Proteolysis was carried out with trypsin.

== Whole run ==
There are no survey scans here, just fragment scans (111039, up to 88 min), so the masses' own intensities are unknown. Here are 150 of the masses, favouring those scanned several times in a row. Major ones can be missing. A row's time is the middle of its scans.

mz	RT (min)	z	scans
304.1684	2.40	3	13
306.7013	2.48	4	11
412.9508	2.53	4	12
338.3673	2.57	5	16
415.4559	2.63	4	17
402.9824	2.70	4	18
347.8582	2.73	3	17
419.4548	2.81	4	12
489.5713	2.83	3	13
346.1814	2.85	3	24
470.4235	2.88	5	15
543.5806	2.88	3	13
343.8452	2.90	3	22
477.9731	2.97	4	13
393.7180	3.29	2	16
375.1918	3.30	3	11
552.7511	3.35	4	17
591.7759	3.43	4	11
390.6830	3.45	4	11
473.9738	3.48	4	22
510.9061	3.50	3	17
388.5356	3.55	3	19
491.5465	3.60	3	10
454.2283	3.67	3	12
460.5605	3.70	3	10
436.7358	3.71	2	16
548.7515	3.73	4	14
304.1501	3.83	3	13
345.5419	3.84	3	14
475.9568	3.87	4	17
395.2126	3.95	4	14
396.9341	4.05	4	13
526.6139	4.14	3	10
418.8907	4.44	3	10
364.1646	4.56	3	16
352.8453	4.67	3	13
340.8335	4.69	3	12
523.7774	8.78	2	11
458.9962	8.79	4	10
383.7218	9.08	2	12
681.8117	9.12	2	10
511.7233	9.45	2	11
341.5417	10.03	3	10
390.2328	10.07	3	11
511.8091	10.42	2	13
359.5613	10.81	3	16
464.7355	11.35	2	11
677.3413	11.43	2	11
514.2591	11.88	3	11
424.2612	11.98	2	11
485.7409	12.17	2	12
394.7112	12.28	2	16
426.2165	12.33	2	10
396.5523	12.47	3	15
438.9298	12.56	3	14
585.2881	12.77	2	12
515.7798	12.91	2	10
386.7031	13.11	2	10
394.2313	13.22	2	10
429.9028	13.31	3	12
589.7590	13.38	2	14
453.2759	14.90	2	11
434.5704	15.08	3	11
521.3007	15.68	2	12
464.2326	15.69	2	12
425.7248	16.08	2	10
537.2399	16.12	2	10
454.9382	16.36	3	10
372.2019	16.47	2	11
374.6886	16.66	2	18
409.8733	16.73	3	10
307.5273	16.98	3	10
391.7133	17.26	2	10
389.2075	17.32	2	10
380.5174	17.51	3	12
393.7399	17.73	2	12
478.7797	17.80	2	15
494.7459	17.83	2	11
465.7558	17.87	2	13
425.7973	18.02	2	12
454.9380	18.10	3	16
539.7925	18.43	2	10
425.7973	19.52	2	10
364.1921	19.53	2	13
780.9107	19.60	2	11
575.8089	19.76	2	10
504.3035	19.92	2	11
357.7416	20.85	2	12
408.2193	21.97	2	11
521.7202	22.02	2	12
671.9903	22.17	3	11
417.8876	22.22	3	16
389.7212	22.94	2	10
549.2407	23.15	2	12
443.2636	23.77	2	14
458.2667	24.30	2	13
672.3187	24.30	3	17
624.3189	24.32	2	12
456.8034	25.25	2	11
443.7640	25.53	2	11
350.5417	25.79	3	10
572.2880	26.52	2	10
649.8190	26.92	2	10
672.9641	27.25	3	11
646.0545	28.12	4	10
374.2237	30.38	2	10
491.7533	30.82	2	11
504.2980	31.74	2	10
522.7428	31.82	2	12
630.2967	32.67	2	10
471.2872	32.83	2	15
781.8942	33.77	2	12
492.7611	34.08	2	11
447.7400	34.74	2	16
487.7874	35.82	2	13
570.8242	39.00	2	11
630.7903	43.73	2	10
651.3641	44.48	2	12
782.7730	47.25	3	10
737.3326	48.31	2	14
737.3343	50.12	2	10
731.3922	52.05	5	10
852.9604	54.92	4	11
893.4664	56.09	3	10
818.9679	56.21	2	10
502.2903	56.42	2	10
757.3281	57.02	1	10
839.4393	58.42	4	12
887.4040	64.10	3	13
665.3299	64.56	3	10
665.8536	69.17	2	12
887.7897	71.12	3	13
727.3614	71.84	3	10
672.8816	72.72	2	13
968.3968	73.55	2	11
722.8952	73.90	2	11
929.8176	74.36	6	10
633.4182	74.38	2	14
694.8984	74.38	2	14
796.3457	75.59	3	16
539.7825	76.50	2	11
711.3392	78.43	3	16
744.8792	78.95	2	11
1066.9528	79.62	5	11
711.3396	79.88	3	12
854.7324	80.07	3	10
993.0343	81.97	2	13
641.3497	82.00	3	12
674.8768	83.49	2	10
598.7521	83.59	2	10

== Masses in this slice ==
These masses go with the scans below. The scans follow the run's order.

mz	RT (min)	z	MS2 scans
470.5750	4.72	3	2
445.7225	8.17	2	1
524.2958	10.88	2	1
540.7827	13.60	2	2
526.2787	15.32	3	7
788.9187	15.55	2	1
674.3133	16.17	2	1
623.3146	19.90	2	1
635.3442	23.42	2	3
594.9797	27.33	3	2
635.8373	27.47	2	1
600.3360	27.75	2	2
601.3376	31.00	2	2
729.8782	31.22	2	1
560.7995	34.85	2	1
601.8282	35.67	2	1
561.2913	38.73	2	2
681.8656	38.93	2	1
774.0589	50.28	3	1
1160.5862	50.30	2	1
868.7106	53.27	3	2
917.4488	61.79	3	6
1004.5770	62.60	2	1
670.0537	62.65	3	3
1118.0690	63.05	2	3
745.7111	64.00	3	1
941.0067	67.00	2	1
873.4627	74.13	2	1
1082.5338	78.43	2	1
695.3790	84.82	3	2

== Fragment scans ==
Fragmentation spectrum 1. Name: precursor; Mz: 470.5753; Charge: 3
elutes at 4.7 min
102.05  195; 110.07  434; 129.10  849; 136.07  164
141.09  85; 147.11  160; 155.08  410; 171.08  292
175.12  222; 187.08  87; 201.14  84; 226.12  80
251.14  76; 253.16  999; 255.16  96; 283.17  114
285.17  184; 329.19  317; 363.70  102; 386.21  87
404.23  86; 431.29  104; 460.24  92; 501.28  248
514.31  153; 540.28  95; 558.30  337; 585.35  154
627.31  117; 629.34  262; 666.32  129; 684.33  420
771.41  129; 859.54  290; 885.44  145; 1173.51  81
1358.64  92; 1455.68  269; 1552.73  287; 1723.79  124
Marked peaks: immonium E = 102.05, y1+ = 175.12, int. AGP = 226.12, y5++ = 251.14, y8++ = 363.70, y4+ = 404.23, y5+ = 501.28, b6+ = 540.28, y6+ = 558.30, b7+ = 627.31, y7+ = 629.34, b8-H2O+ = 666.32, b8+ = 684.33
Proposed peptides:
  KGEAGPSGPAGPTGAR, high, 99%

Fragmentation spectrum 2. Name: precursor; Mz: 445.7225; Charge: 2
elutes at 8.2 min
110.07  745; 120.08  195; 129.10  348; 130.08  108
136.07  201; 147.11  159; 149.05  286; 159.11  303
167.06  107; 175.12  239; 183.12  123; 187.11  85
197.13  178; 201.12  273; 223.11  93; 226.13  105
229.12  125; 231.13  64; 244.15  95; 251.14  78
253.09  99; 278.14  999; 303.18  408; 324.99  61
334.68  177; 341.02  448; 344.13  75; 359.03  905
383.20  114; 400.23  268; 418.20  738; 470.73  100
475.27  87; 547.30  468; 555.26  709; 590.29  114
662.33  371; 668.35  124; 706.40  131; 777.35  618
Marked peaks: immonium F = 120.08, y1+ = 175.12, a2+ = 201.12, b2+ = 229.12, y2+ = 303.18, y3-NH3+ = 383.20, y3+ = 400.23, y4+ = 547.30, y5+ = 662.33, y6+ = 777.35
Proposed peptides:
  IDDFPQR, high, 99%

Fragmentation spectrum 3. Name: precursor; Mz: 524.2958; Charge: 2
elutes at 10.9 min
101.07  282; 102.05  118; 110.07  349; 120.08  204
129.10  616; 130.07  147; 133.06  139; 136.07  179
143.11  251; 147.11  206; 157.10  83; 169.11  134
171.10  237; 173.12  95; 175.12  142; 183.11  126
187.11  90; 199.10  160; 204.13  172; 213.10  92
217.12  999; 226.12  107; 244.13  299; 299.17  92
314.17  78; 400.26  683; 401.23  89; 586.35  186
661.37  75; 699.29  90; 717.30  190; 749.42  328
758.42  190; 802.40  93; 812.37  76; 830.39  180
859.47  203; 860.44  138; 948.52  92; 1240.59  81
Marked peaks: immonium Q = 101.07, immonium Y = 136.07, y2-NH3+ = 187.11, y2+ = 204.13, y4+ = 400.26, y7+ = 749.42, y8-H2O+ = 859.47, y9+ = 948.52
Proposed peptides:
  VAQYSVPVGK, high, 99%

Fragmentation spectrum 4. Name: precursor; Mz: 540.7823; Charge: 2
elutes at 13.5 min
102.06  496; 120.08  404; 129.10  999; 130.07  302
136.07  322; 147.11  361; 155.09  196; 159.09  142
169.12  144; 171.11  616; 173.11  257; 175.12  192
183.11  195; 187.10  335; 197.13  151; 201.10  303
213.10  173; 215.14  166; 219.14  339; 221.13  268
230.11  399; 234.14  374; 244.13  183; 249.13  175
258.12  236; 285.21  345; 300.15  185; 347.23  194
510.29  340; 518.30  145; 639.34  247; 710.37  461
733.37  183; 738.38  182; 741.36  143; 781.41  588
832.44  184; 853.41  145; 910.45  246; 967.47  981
Marked peaks: immonium E = 102.06, immonium Y = 136.07, y2+ = 234.14, y3+ = 347.23, y4+ = 510.29, y5+ = 639.34, y6+ = 710.37, y7+ = 781.41, y8+ = 910.45, y9+ = 967.47
Proposed peptides:
  LGEAAEYISK, high, 99%

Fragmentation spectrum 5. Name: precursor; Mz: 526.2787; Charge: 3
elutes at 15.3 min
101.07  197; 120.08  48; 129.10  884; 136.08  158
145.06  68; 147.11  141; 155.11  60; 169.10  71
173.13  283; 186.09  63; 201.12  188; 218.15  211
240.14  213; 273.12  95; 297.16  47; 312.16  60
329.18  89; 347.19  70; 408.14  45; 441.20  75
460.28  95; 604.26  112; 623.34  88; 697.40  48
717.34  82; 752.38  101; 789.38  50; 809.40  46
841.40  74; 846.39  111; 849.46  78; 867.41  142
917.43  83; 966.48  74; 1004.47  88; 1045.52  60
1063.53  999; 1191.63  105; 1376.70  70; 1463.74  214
Marked peaks: y1-H2O+ = 129.10, immonium Y = 136.08, int. SG = 145.06, y1+ = 147.11, a2+ = 173.13, int. GQ = 186.09, b2+ = 201.12, y2+ = 218.15, b3-H2O+ = 240.14, int. SGQ = 273.12, int. PVD = 312.16, y3-H2O+ = 329.18, y3+ = 347.19, int. DEY = 408.14, int. PVDE = 441.20, y4+ = 460.28, int. PVDEY = 604.26, y5+ = 623.34, int. PVDEYL = 717.34, y6+ = 752.38, y7+ = 867.41, y8+ = 966.48, y9-H2O+ = 1045.52, y9+ = 1063.53, y10+ = 1191.63, y12+ = 1376.70, y13+ = 1463.74
Proposed peptides:
  LSGQKPVDEYLEAK, high, 99%

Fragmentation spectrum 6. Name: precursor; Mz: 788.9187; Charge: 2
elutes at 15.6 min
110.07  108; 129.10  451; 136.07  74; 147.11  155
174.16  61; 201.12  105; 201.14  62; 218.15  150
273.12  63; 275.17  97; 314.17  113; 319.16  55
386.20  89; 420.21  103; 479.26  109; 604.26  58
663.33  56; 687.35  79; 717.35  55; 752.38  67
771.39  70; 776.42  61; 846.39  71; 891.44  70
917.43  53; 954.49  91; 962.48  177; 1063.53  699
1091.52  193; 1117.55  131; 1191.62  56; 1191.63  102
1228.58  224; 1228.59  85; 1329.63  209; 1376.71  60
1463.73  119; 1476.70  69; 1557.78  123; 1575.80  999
The same neutral mass as scan 5, in a different charge state and at about the same time. The peaks in common include scan 5's b2+, y2+, y6+, y9+, y10+, y12+ and y13+.
Marked peaks: y1-H2O+ = 129.10, immonium Y = 136.07, b2+ = 201.12, y2+ = 218.15, int. SGQ = 273.12, int. LEA = 314.17, b4+ = 386.20, int. PVDEY = 604.26, int. PVDEYL = 717.35, y6+ = 752.38, b9+ = 954.49, y9+ = 1063.53, b10+ = 1117.55, y10+ = 1191.62, y12+ = 1376.71, y13+ = 1463.73
Proposed peptides:
  LSGQKPVDEYLEAK, fairly high, 90%

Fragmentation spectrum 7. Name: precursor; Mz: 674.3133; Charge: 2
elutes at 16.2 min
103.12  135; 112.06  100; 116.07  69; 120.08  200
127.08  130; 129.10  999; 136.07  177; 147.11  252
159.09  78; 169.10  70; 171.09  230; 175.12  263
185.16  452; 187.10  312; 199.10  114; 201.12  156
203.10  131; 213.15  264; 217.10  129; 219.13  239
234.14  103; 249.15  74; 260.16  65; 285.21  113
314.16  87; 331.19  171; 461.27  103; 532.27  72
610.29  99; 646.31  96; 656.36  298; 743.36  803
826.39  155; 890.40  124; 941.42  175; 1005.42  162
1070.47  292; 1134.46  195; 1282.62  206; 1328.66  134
Marked peaks: y1+ = 175.12, y4+ = 532.27, y5+ = 646.31, y6+ = 743.36, y7-CH4SO+ = 826.39, y7+ = 890.40, y8-CH4SO+ = 941.42, y8+ = 1005.42, y9-CH4SO+ = 1070.47, y9+ = 1134.46
Proposed peptides:
  VLEDM[Oxidation]PNWNGR via the M+1 peak, high, 99%

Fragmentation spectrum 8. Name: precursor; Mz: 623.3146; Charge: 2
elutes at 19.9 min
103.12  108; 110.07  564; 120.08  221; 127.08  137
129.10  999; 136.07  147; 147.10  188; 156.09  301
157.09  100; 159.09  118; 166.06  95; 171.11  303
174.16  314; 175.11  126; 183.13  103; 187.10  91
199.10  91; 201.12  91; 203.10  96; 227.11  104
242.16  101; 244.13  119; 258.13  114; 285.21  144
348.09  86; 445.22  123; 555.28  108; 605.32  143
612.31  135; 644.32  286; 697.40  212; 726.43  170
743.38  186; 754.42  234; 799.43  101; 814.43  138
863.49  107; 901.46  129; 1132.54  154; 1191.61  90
Marked peaks: immonium H = 110.07, immonium F = 120.08, y2+ = 227.11, y4+ = 445.22, y6+ = 644.32, y7+ = 743.38, y8+ = 814.43, y9+ = 901.46, y12+ = 1132.54
Proposed peptides:
  IGSSSAVAQFAAH, high, 99%

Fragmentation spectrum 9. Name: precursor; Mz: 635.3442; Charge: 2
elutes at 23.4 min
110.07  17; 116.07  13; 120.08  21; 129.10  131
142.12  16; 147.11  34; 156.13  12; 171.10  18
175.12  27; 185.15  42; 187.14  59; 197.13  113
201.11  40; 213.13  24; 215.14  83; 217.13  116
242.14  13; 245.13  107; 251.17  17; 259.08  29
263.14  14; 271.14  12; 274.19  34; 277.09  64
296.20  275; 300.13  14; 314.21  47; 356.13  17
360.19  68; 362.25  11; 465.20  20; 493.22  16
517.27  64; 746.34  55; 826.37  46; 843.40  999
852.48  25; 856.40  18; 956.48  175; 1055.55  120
Marked peaks: y1+ = 175.12, a2+ = 187.14, b2-H2O+ = 197.13, b2+ = 215.14, y2+ = 274.19, b3-H2O+ = 296.20, b3+ = 314.21, y4+ = 517.27, y6+ = 746.34, y7-NH3+ = 826.37, y7+ = 843.40, y8+ = 956.48, y9+ = 1055.55
Proposed peptides:
  LTVLPNDNEVR, high, 99%

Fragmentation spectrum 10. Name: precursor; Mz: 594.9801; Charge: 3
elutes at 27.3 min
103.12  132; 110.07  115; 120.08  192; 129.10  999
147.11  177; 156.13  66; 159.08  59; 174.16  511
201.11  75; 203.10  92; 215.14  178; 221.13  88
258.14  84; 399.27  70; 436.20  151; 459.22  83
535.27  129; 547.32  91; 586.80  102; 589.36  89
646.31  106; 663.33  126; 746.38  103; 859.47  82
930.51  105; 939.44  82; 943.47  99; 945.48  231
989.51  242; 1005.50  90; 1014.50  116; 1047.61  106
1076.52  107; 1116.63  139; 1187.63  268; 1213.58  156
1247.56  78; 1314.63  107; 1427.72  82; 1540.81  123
Marked peaks: immonium H = 110.07, y1-H2O+ = 129.10, a2+ = 215.14, y4+ = 436.20, y5+ = 535.27, y6-NH3+ = 646.31, y6+ = 663.33, b9-H2O+ = 989.51, y9+ = 1005.50, y10+ = 1076.52, y11+ = 1213.58, y12+ = 1314.63, y13+ = 1427.72, y14+ = 1540.81
Proposed peptides:
  ELLLTHANDIQVSSDK, high, 99%

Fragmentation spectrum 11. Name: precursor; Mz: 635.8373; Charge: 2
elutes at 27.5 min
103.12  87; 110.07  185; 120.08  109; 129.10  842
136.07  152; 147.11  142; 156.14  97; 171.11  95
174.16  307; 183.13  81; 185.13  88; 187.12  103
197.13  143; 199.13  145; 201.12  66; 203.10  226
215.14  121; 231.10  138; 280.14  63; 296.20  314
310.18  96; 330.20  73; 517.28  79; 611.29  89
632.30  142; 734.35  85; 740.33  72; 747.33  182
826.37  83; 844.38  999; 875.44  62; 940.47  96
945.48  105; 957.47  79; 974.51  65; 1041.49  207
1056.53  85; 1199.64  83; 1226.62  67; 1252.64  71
Relative to scan 9, the neutral mass is about 0.99 Da heavier. Recurring here: scan 9's b2+ and y4+. Moved by the same mass: that scan's y6+ to 747.33, y7+ to 844.38, y8+ to 957.47, y9+ to 1056.53.
Marked peaks: b2-H2O+ = 197.13, b2+ = 215.14, b3-H2O+ = 296.20, y4+ = 517.28, y5+ = 632.30, y6+ = 747.33, y7-H2O+ = 826.37, y7+ = 844.38, y8+ = 957.47, y9+ = 1056.53
Proposed peptides:
  LTVLPN[Deamidated]DNEVR, high, 99%

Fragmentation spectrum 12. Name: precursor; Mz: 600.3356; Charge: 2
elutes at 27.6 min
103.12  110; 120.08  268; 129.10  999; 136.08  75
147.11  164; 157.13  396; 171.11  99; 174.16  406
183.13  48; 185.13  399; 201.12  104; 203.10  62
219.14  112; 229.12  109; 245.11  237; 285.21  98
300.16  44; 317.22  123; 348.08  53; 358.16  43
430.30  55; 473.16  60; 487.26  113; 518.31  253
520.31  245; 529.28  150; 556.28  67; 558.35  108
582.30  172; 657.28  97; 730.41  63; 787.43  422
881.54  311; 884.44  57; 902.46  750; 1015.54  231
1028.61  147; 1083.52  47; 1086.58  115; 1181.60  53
Marked peaks: y1-H2O+ = 129.10, a2+ = 157.13, b2+ = 185.13, int. AID = 300.16, y3+ = 317.22, y4+ = 430.30, y8+ = 730.41, y9+ = 787.43, y10-H2O+ = 884.44, y10+ = 902.46, y11+ = 1015.54, y12+ = 1086.58
Proposed peptides:
  LAIDGGDGAIAVK, high, 99%

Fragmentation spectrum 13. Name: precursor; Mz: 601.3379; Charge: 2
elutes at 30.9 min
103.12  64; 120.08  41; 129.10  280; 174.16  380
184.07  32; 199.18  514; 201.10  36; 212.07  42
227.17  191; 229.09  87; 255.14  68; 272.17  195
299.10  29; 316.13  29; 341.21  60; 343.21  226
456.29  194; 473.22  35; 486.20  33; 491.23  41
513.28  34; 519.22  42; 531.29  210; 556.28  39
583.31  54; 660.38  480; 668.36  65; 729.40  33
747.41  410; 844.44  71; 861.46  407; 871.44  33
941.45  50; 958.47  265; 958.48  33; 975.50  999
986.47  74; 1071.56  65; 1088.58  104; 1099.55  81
Marked peaks: immonium F = 120.08, a2+ = 199.18, int. NN-CO = 201.10, b2+ = 227.17, int. NN = 229.09, y2-NH3+ = 255.14, y2+ = 272.17, int. NNS = 316.13, y3+ = 343.21, y4+ = 456.29, y6+ = 660.38, y7-H2O+ = 729.40, y7+ = 747.41, y8-NH3+ = 844.44, y8+ = 861.46, y9-NH3+ = 958.47, y9+ = 975.50, y10-NH3+ = 1071.56, y10+ = 1088.58
Proposed peptides:
  LLNNSGFIAPR, high, 99%

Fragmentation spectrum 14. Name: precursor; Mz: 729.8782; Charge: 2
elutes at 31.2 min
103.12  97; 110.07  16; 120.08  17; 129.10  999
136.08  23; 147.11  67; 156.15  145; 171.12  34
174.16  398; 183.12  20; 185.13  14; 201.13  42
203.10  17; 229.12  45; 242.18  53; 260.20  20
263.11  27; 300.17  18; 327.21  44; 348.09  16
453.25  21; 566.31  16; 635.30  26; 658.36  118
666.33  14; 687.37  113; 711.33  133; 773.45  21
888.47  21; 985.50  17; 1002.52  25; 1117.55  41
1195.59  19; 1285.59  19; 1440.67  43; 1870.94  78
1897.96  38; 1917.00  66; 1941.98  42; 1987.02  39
Marked peaks: y1-H2O+ = 129.10, a2+ = 201.13, b2+ = 229.12, y2+ = 260.20, y7+ = 773.45, y8+ = 888.47, y9-NH3+ = 985.50, y9+ = 1002.52, y10+ = 1117.55
Proposed peptides:
  LDLDNDTNNAIIK, fairly high, 90%

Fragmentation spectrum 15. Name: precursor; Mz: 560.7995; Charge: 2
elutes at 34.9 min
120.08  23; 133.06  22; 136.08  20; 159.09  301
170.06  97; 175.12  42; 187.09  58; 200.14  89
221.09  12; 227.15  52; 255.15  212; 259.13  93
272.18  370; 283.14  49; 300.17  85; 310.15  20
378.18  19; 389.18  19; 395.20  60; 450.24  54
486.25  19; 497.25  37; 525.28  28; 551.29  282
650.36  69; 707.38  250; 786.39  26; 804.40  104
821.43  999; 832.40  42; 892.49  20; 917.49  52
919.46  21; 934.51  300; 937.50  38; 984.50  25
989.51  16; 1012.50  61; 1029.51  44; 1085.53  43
Marked peaks: immonium Y = 136.08, immonium W = 159.09, y1+ = 175.12, int. GY = 221.09, a2+ = 272.18, b2+ = 300.17, y3-NH3+ = 378.18, y3+ = 395.20, y5+ = 551.29, y6+ = 650.36, y7+ = 707.38, y8-NH3+ = 804.40, y8+ = 821.43, y9-NH3+ = 917.49, y9+ = 934.51
Proposed peptides:
  WLNGVGVGYR, high, 99%

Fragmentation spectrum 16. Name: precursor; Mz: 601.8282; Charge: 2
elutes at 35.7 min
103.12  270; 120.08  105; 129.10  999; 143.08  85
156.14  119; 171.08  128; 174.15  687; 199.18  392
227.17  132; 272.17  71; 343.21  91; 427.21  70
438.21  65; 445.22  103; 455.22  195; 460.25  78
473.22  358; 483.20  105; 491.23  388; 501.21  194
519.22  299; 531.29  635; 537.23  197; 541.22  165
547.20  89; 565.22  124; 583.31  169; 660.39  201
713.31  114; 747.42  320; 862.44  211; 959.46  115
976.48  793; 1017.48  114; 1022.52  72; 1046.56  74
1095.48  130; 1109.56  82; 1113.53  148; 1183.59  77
Compared with scan 13, this peptide measures about 0.98 Da heavier. Recurring here: scan 13's y2+, y3+, y6+ and y7+. Moved by the same mass: scan 13's y8+ to 862.44, y9+ to 976.48.
Marked peaks: immonium F = 120.08, y2+ = 272.17, y3+ = 343.21, y6+ = 660.39, y7+ = 747.42, y8+ = 862.44, y9-NH3+ = 959.46, y9+ = 976.48
Proposed peptides:
  LLNN[Deamidated]SGFIAPR, high, 98%

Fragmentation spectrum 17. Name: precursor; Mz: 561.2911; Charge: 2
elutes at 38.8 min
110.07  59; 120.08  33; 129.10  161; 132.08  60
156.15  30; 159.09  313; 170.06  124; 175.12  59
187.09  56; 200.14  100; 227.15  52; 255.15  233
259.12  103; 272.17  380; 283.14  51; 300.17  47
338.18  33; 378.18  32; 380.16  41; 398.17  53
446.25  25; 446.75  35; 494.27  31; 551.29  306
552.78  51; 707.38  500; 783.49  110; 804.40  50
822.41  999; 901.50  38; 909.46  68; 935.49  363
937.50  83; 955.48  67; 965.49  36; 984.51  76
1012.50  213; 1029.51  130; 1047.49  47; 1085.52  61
Against scan 15, this peptide measures about 0.98 Da heavier. Recurring here: scan 15's b2+, y1+, y5+ and y7+. Moved by the same mass: scan 15's y8+ to 822.41, y9+ to 935.49.
Marked peaks: immonium W = 159.09, y1+ = 175.12, a2+ = 272.17, b2+ = 300.17, y2+ = 338.18, y3-NH3+ = 378.18, b3-NH3+ = 398.17, y4+ = 494.27, y5+ = 551.29, parent-NH3++ = 552.78, y7+ = 707.38, y8+ = 822.41, y9+ = 935.49
Proposed peptides:
  WLN[Deamidated]GVGVGYR, high, 99%

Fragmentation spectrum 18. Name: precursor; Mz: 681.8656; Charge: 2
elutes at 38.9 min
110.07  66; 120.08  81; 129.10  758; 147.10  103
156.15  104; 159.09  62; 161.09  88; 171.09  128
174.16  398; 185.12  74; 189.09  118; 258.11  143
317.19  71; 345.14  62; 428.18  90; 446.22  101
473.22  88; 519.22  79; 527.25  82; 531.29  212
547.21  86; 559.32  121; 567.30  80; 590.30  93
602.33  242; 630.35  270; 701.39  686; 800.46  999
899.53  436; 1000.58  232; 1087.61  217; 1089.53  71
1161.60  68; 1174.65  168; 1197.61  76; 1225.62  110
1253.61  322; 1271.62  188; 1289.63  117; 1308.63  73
Marked peaks: a2+ = 161.09, b2+ = 189.09, y3+ = 317.19, b4-H2O+ = 345.14, y5+ = 559.32, y6+ = 630.35, y7+ = 701.39, y8+ = 800.46, y9+ = 899.53, y10+ = 1000.58, y11+ = 1087.61, y12+ = 1174.65
Proposed peptides:
  TSSSTVVAALEAAR, high, 99%

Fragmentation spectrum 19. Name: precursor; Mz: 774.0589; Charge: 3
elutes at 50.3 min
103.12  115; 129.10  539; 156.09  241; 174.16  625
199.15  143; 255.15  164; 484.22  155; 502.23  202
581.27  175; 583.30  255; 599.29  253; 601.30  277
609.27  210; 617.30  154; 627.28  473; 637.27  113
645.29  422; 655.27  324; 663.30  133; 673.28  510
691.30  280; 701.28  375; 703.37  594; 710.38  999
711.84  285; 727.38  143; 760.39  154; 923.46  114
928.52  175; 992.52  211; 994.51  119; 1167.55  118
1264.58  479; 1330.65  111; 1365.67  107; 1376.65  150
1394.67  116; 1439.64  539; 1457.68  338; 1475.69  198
Marked peaks: b7-NH3+ = 710.38, y6+ = 760.39, y7+ = 923.46, y9+ = 1167.55, y10+ = 1264.58
Proposed peptides:
  LGQVTDISQLPDEYTQLENR via the M+1 peak, low, 60%
  something unlisted, low, 40%

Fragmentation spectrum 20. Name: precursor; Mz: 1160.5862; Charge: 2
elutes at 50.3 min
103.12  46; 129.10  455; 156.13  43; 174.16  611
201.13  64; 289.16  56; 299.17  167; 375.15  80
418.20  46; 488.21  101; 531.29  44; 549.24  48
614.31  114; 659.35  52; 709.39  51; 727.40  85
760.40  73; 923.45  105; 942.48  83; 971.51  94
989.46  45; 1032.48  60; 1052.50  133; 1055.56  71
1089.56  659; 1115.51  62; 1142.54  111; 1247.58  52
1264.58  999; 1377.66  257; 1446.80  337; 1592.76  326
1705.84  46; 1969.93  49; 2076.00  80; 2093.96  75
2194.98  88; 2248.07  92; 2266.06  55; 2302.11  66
Marked peaks: y2+ = 289.16, b3+ = 299.17, y3+ = 418.20, y4+ = 531.29, b6+ = 614.31, y5+ = 659.35, b7-H2O+ = 709.39, b7+ = 727.40, y6+ = 760.40, y7+ = 923.45, b9+ = 942.48, y8+ = 1052.50, b10+ = 1055.56, y10+ = 1264.58, y11+ = 1377.66, y13+ = 1592.76, y14+ = 1705.84
Proposed peptides:
  LGQVTDISQLPDEYTQLENR via the M+1 peak, fairly high, 90%

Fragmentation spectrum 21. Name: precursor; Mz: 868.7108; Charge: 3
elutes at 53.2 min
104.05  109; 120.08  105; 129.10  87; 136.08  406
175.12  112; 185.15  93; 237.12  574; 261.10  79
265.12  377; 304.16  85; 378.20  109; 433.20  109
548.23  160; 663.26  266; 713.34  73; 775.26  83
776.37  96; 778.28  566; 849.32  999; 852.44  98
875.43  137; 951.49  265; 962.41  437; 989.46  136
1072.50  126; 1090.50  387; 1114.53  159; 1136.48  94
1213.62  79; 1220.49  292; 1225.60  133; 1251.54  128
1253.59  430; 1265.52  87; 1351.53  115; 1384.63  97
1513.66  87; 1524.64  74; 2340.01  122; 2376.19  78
Marked peaks: immonium M = 104.05, immonium F = 120.08, immonium Y = 136.08, y1+ = 175.12, a2+ = 237.12, b2+ = 265.12, y2+ = 304.16, b3+ = 378.20, y3+ = 433.20, y4+ = 548.23, y5+ = 663.26, b7+ = 776.37, y6+ = 778.28, y7+ = 849.32, b8+ = 875.43, y8+ = 962.41, y10+ = 1220.49, a11+ = 1225.60, b11+ = 1253.59, y11+ = 1351.53, b12+ = 1384.63, b13+ = 1513.66, y20+ = 2340.01
Proposed peptides:
  TYIFGGHVSQYMEELADDDEER, high, 99%

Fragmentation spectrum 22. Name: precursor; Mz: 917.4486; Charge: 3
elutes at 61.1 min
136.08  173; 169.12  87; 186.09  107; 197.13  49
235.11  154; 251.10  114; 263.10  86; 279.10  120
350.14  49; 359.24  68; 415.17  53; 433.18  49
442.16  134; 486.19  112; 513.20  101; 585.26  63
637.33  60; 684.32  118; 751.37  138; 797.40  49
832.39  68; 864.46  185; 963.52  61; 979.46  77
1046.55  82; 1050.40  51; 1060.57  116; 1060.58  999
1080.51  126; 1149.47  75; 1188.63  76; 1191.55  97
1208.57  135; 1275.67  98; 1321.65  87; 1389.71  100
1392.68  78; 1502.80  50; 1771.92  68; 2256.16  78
Marked peaks: immonium Y = 136.08, int. PV = 197.13, a2+ = 235.11, int. YD-CO = 251.10, b2+ = 263.10, int. YD = 279.10, b3+ = 350.14, y3+ = 359.24, int. PN[Deamidated]SADV = 585.26, y5+ = 637.33, y6+ = 751.37, y7+ = 864.46, y8+ = 963.52, b10+ = 1050.40, y9+ = 1060.58, b11+ = 1149.47, y10+ = 1188.63, y11+ = 1275.67, y12+ = 1389.71, y13+ = 1502.80
Proposed peptides:
  DFSTNPN[Deamidated]SADVVLNSQPVLNYDALR, low, 50%
  DFSTN[Deamidated]PNSADVVLNSQPVLNYDALR, low, 45%
Localization is not certain.

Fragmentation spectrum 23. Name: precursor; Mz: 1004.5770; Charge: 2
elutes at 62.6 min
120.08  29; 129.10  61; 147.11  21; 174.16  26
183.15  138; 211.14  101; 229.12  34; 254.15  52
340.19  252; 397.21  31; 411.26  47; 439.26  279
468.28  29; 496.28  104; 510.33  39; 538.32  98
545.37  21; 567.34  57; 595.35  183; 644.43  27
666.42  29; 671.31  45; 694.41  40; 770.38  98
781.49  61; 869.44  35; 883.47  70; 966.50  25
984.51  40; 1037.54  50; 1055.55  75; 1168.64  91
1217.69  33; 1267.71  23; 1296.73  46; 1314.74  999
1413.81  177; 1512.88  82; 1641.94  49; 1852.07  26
Marked peaks: int. PI-CO = 183.15, int. PI = 211.14, b3+ = 254.15, int. PIE = 340.19, int. VPIE = 439.26, a5+ = 468.28, b5+ = 496.28, int. PIEVV = 538.32, y5+ = 545.37, b6+ = 595.35, y6+ = 644.43, a7+ = 666.42, int. PSSYVH = 671.31, b7+ = 694.41, y7+ = 781.49, y11+ = 1217.69, y12-H2O+ = 1296.73, y12+ = 1314.74, y13+ = 1413.81, y14+ = 1512.88, y15+ = 1641.94, y17+ = 1852.07
Proposed peptides:
  GVPIEVVPSSYVHVLTALK, high, 99%

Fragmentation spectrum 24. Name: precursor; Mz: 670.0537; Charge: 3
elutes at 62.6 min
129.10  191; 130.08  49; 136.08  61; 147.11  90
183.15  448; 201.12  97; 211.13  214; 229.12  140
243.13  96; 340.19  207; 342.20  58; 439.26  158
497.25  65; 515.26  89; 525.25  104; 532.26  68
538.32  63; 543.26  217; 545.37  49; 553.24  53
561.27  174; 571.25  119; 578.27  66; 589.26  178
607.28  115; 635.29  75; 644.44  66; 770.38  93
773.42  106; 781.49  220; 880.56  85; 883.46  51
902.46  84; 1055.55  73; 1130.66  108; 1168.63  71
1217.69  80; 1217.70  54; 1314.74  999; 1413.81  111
The same neutral mass as scan 23, at another charge and at about the same time. The peaks in common include scan 23's y6+, y7+, y11+, y12+ and y13+.
Marked peaks: a2+ = 129.10, immonium Y = 136.08, y1+ = 147.11, int. PIE = 340.19, int. IEV = 342.20, int. PIEVV = 538.32, y6+ = 644.44, y7+ = 781.49, y8+ = 880.56, y10+ = 1130.66, y11+ = 1217.69, y12+ = 1314.74, y13+ = 1413.81
Proposed peptides:
  GVPIEVVPSSYVHVLTALK, high, 99%

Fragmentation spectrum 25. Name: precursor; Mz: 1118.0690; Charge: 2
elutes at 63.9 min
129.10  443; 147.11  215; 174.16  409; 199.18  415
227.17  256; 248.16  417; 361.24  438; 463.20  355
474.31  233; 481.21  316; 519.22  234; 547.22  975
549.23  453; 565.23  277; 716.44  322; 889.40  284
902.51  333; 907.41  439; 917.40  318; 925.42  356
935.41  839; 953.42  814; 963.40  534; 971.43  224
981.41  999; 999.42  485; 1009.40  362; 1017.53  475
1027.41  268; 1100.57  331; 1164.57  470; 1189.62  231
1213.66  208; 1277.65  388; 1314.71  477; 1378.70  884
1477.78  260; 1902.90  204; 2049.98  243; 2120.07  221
Marked peaks: y1-H2O+ = 129.10, a2+ = 199.18, b2+ = 227.17, y2+ = 248.16, y3+ = 361.24, y7+ = 716.44, y8+ = 902.51, y9+ = 1017.53, y10-CH4SO+ = 1100.57, y10+ = 1164.57, y11-CH4SO+ = 1213.66, y11+ = 1277.65, y12-CH4SO+ = 1314.71, y12+ = 1378.70, y13+ = 1477.78
Proposed peptides:
  LLSEGEEVTLM[Oxidation]DWGNAIITK, high, 99%

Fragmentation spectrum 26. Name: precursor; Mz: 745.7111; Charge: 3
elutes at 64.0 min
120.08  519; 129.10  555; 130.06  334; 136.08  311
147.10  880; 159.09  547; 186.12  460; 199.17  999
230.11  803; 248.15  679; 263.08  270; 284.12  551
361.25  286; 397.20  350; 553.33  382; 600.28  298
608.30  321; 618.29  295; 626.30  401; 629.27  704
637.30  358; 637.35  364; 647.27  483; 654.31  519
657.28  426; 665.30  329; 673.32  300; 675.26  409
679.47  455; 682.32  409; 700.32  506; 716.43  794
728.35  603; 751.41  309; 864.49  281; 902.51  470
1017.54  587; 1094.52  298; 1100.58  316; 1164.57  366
Same neutral mass as scan 25, in a different charge state and at about the same time. Recurring here: scan 25's y3+, y7+, y8+, y9+ and y10+.
Marked peaks: immonium W = 159.09, y3+ = 361.25, y7+ = 716.43, y8+ = 902.51, y9+ = 1017.54, y10-CH4SO+ = 1100.58, y10+ = 1164.57
Proposed peptides:
  LLSEGEEVTLM[Oxidation]DWGNAIITK, fairly high, 90%

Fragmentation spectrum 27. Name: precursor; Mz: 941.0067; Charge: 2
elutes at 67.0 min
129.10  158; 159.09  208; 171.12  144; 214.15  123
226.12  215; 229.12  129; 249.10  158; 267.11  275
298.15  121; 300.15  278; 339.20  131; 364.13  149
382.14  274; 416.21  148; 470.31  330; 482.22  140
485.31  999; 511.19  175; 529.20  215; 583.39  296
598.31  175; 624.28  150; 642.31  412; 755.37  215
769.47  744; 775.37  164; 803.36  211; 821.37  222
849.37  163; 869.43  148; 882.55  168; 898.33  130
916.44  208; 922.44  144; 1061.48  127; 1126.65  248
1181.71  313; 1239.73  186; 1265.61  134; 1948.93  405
Marked peaks: y4+ = 485.31, b7-H2O+ = 849.37, y10+ = 1126.65
Proposed peptides:
  ESEFLFNAIETIPQIK via the M+2 peak, low, 45%
  something unlisted, low, 55%

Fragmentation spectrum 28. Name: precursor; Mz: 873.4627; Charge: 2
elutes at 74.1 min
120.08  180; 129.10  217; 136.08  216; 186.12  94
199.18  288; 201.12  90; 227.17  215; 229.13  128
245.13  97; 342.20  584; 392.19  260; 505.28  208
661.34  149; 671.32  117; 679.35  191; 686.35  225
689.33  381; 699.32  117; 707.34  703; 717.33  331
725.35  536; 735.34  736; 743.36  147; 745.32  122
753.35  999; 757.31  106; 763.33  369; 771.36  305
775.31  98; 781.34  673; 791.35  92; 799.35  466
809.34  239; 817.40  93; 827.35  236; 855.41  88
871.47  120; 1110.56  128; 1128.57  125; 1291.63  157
Marked peaks: immonium F = 120.08, immonium Y = 136.08, a2+ = 199.18, b3+ = 342.20, y5+ = 686.35, y7+ = 871.47, y9-H2O+ = 1110.56, y9+ = 1128.57, y10+ = 1291.63
Proposed peptides:
  ILDLYEQGKPFFLY, fairly high, 90%

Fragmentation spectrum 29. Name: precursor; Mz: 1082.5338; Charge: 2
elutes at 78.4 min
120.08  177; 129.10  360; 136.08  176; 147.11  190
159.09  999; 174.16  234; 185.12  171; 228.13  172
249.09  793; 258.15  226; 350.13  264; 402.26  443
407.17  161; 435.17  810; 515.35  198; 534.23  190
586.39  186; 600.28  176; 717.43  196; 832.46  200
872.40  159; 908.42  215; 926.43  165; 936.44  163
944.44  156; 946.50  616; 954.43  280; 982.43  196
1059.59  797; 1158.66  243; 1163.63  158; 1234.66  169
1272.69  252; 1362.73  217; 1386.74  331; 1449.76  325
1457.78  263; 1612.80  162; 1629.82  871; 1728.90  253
Marked peaks: immonium W = 159.09, int. IN = 228.13, b2+ = 249.09, a3+ = 407.17, b3+ = 435.17, y5+ = 515.35, b4+ = 534.23, y6+ = 586.39, y7+ = 717.43, y8+ = 832.46, y9+ = 946.50, y10+ = 1059.59, y11+ = 1158.66, y12+ = 1272.69, y13+ = 1386.74, y14+ = 1457.78, y16-NH3+ = 1612.80, y16+ = 1629.82, y17+ = 1728.90
Proposed peptides:
  M[Oxidation]TWVGDANNVINDMAIAALK via the M+1 peak, high, 98%

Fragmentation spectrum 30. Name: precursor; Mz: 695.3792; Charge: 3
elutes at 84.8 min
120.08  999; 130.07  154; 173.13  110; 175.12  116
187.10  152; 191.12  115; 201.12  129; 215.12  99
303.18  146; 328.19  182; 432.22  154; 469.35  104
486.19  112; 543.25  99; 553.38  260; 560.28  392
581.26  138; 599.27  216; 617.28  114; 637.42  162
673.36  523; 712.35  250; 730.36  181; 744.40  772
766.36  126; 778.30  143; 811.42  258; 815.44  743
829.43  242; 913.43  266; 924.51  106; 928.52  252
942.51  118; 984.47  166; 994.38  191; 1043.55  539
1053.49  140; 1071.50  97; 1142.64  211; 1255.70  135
Marked peaks: y1+ = 175.12, y2+ = 303.18, y3+ = 432.22, y4-NH3+ = 543.25, y4+ = 560.28, b6-H2O+ = 599.27, b6+ = 617.28, y5+ = 673.36, b7-H2O+ = 712.35, b7+ = 730.36, y6+ = 744.40, b8-H2O+ = 811.42, y7+ = 815.44, b8+ = 829.43, b9-H2O+ = 924.51, y8+ = 928.52, b9+ = 942.51, y9+ = 1043.55, y11+ = 1255.70
Proposed peptides:
  ESGETILVLVDLAALQEQR, high, 99%

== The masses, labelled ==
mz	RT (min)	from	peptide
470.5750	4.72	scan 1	KGEAGPSGPAGPTGAR
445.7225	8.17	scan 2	IDDFPQR
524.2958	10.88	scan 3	VAQYSVPVGK
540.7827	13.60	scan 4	LGEAAEYISK
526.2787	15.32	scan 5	LSGQKPVDEYLEAK
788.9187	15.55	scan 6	LSGQKPVDEYLEAK
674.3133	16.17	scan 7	VLEDM[Oxidation]PNWNGR via the M+1 peak
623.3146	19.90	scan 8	IGSSSAVAQFAAH
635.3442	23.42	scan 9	LTVLPNDNEVR
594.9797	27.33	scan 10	ELLLTHANDIQVSSDK
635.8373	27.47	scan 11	LTVLPN[Deamidated]DNEVR
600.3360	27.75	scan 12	LAIDGGDGAIAVK
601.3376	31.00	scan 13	LLNNSGFIAPR
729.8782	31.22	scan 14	LDLDNDTNNAIIK
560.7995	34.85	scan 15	WLNGVGVGYR
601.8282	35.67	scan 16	LLNN[Deamidated]SGFIAPR
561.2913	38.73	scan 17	WLN[Deamidated]GVGVGYR
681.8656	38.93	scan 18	TSSSTVVAALEAAR
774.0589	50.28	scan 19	LGQVTDISQLPDEYTQLENR via the M+1 peak (uncertain)
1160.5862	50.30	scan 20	LGQVTDISQLPDEYTQLENR via the M+1 peak
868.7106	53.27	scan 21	TYIFGGHVSQYMEELADDDEER
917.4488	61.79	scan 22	DFSTNPN[Deamidated]SADVVLNSQPVLNYDALR (site uncertain)
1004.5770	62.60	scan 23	GVPIEVVPSSYVHVLTALK
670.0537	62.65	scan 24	GVPIEVVPSSYVHVLTALK
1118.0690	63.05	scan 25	LLSEGEEVTLM[Oxidation]DWGNAIITK
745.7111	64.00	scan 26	LLSEGEEVTLM[Oxidation]DWGNAIITK
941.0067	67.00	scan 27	ESEFLFNAIETIPQIK via the M+2 peak (only a guess)
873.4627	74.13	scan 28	ILDLYEQGKPFFLY
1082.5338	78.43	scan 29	M[Oxidation]TWVGDANNVINDMAIAALK via the M+1 peak
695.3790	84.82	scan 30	ESGETILVLVDLAALQEQR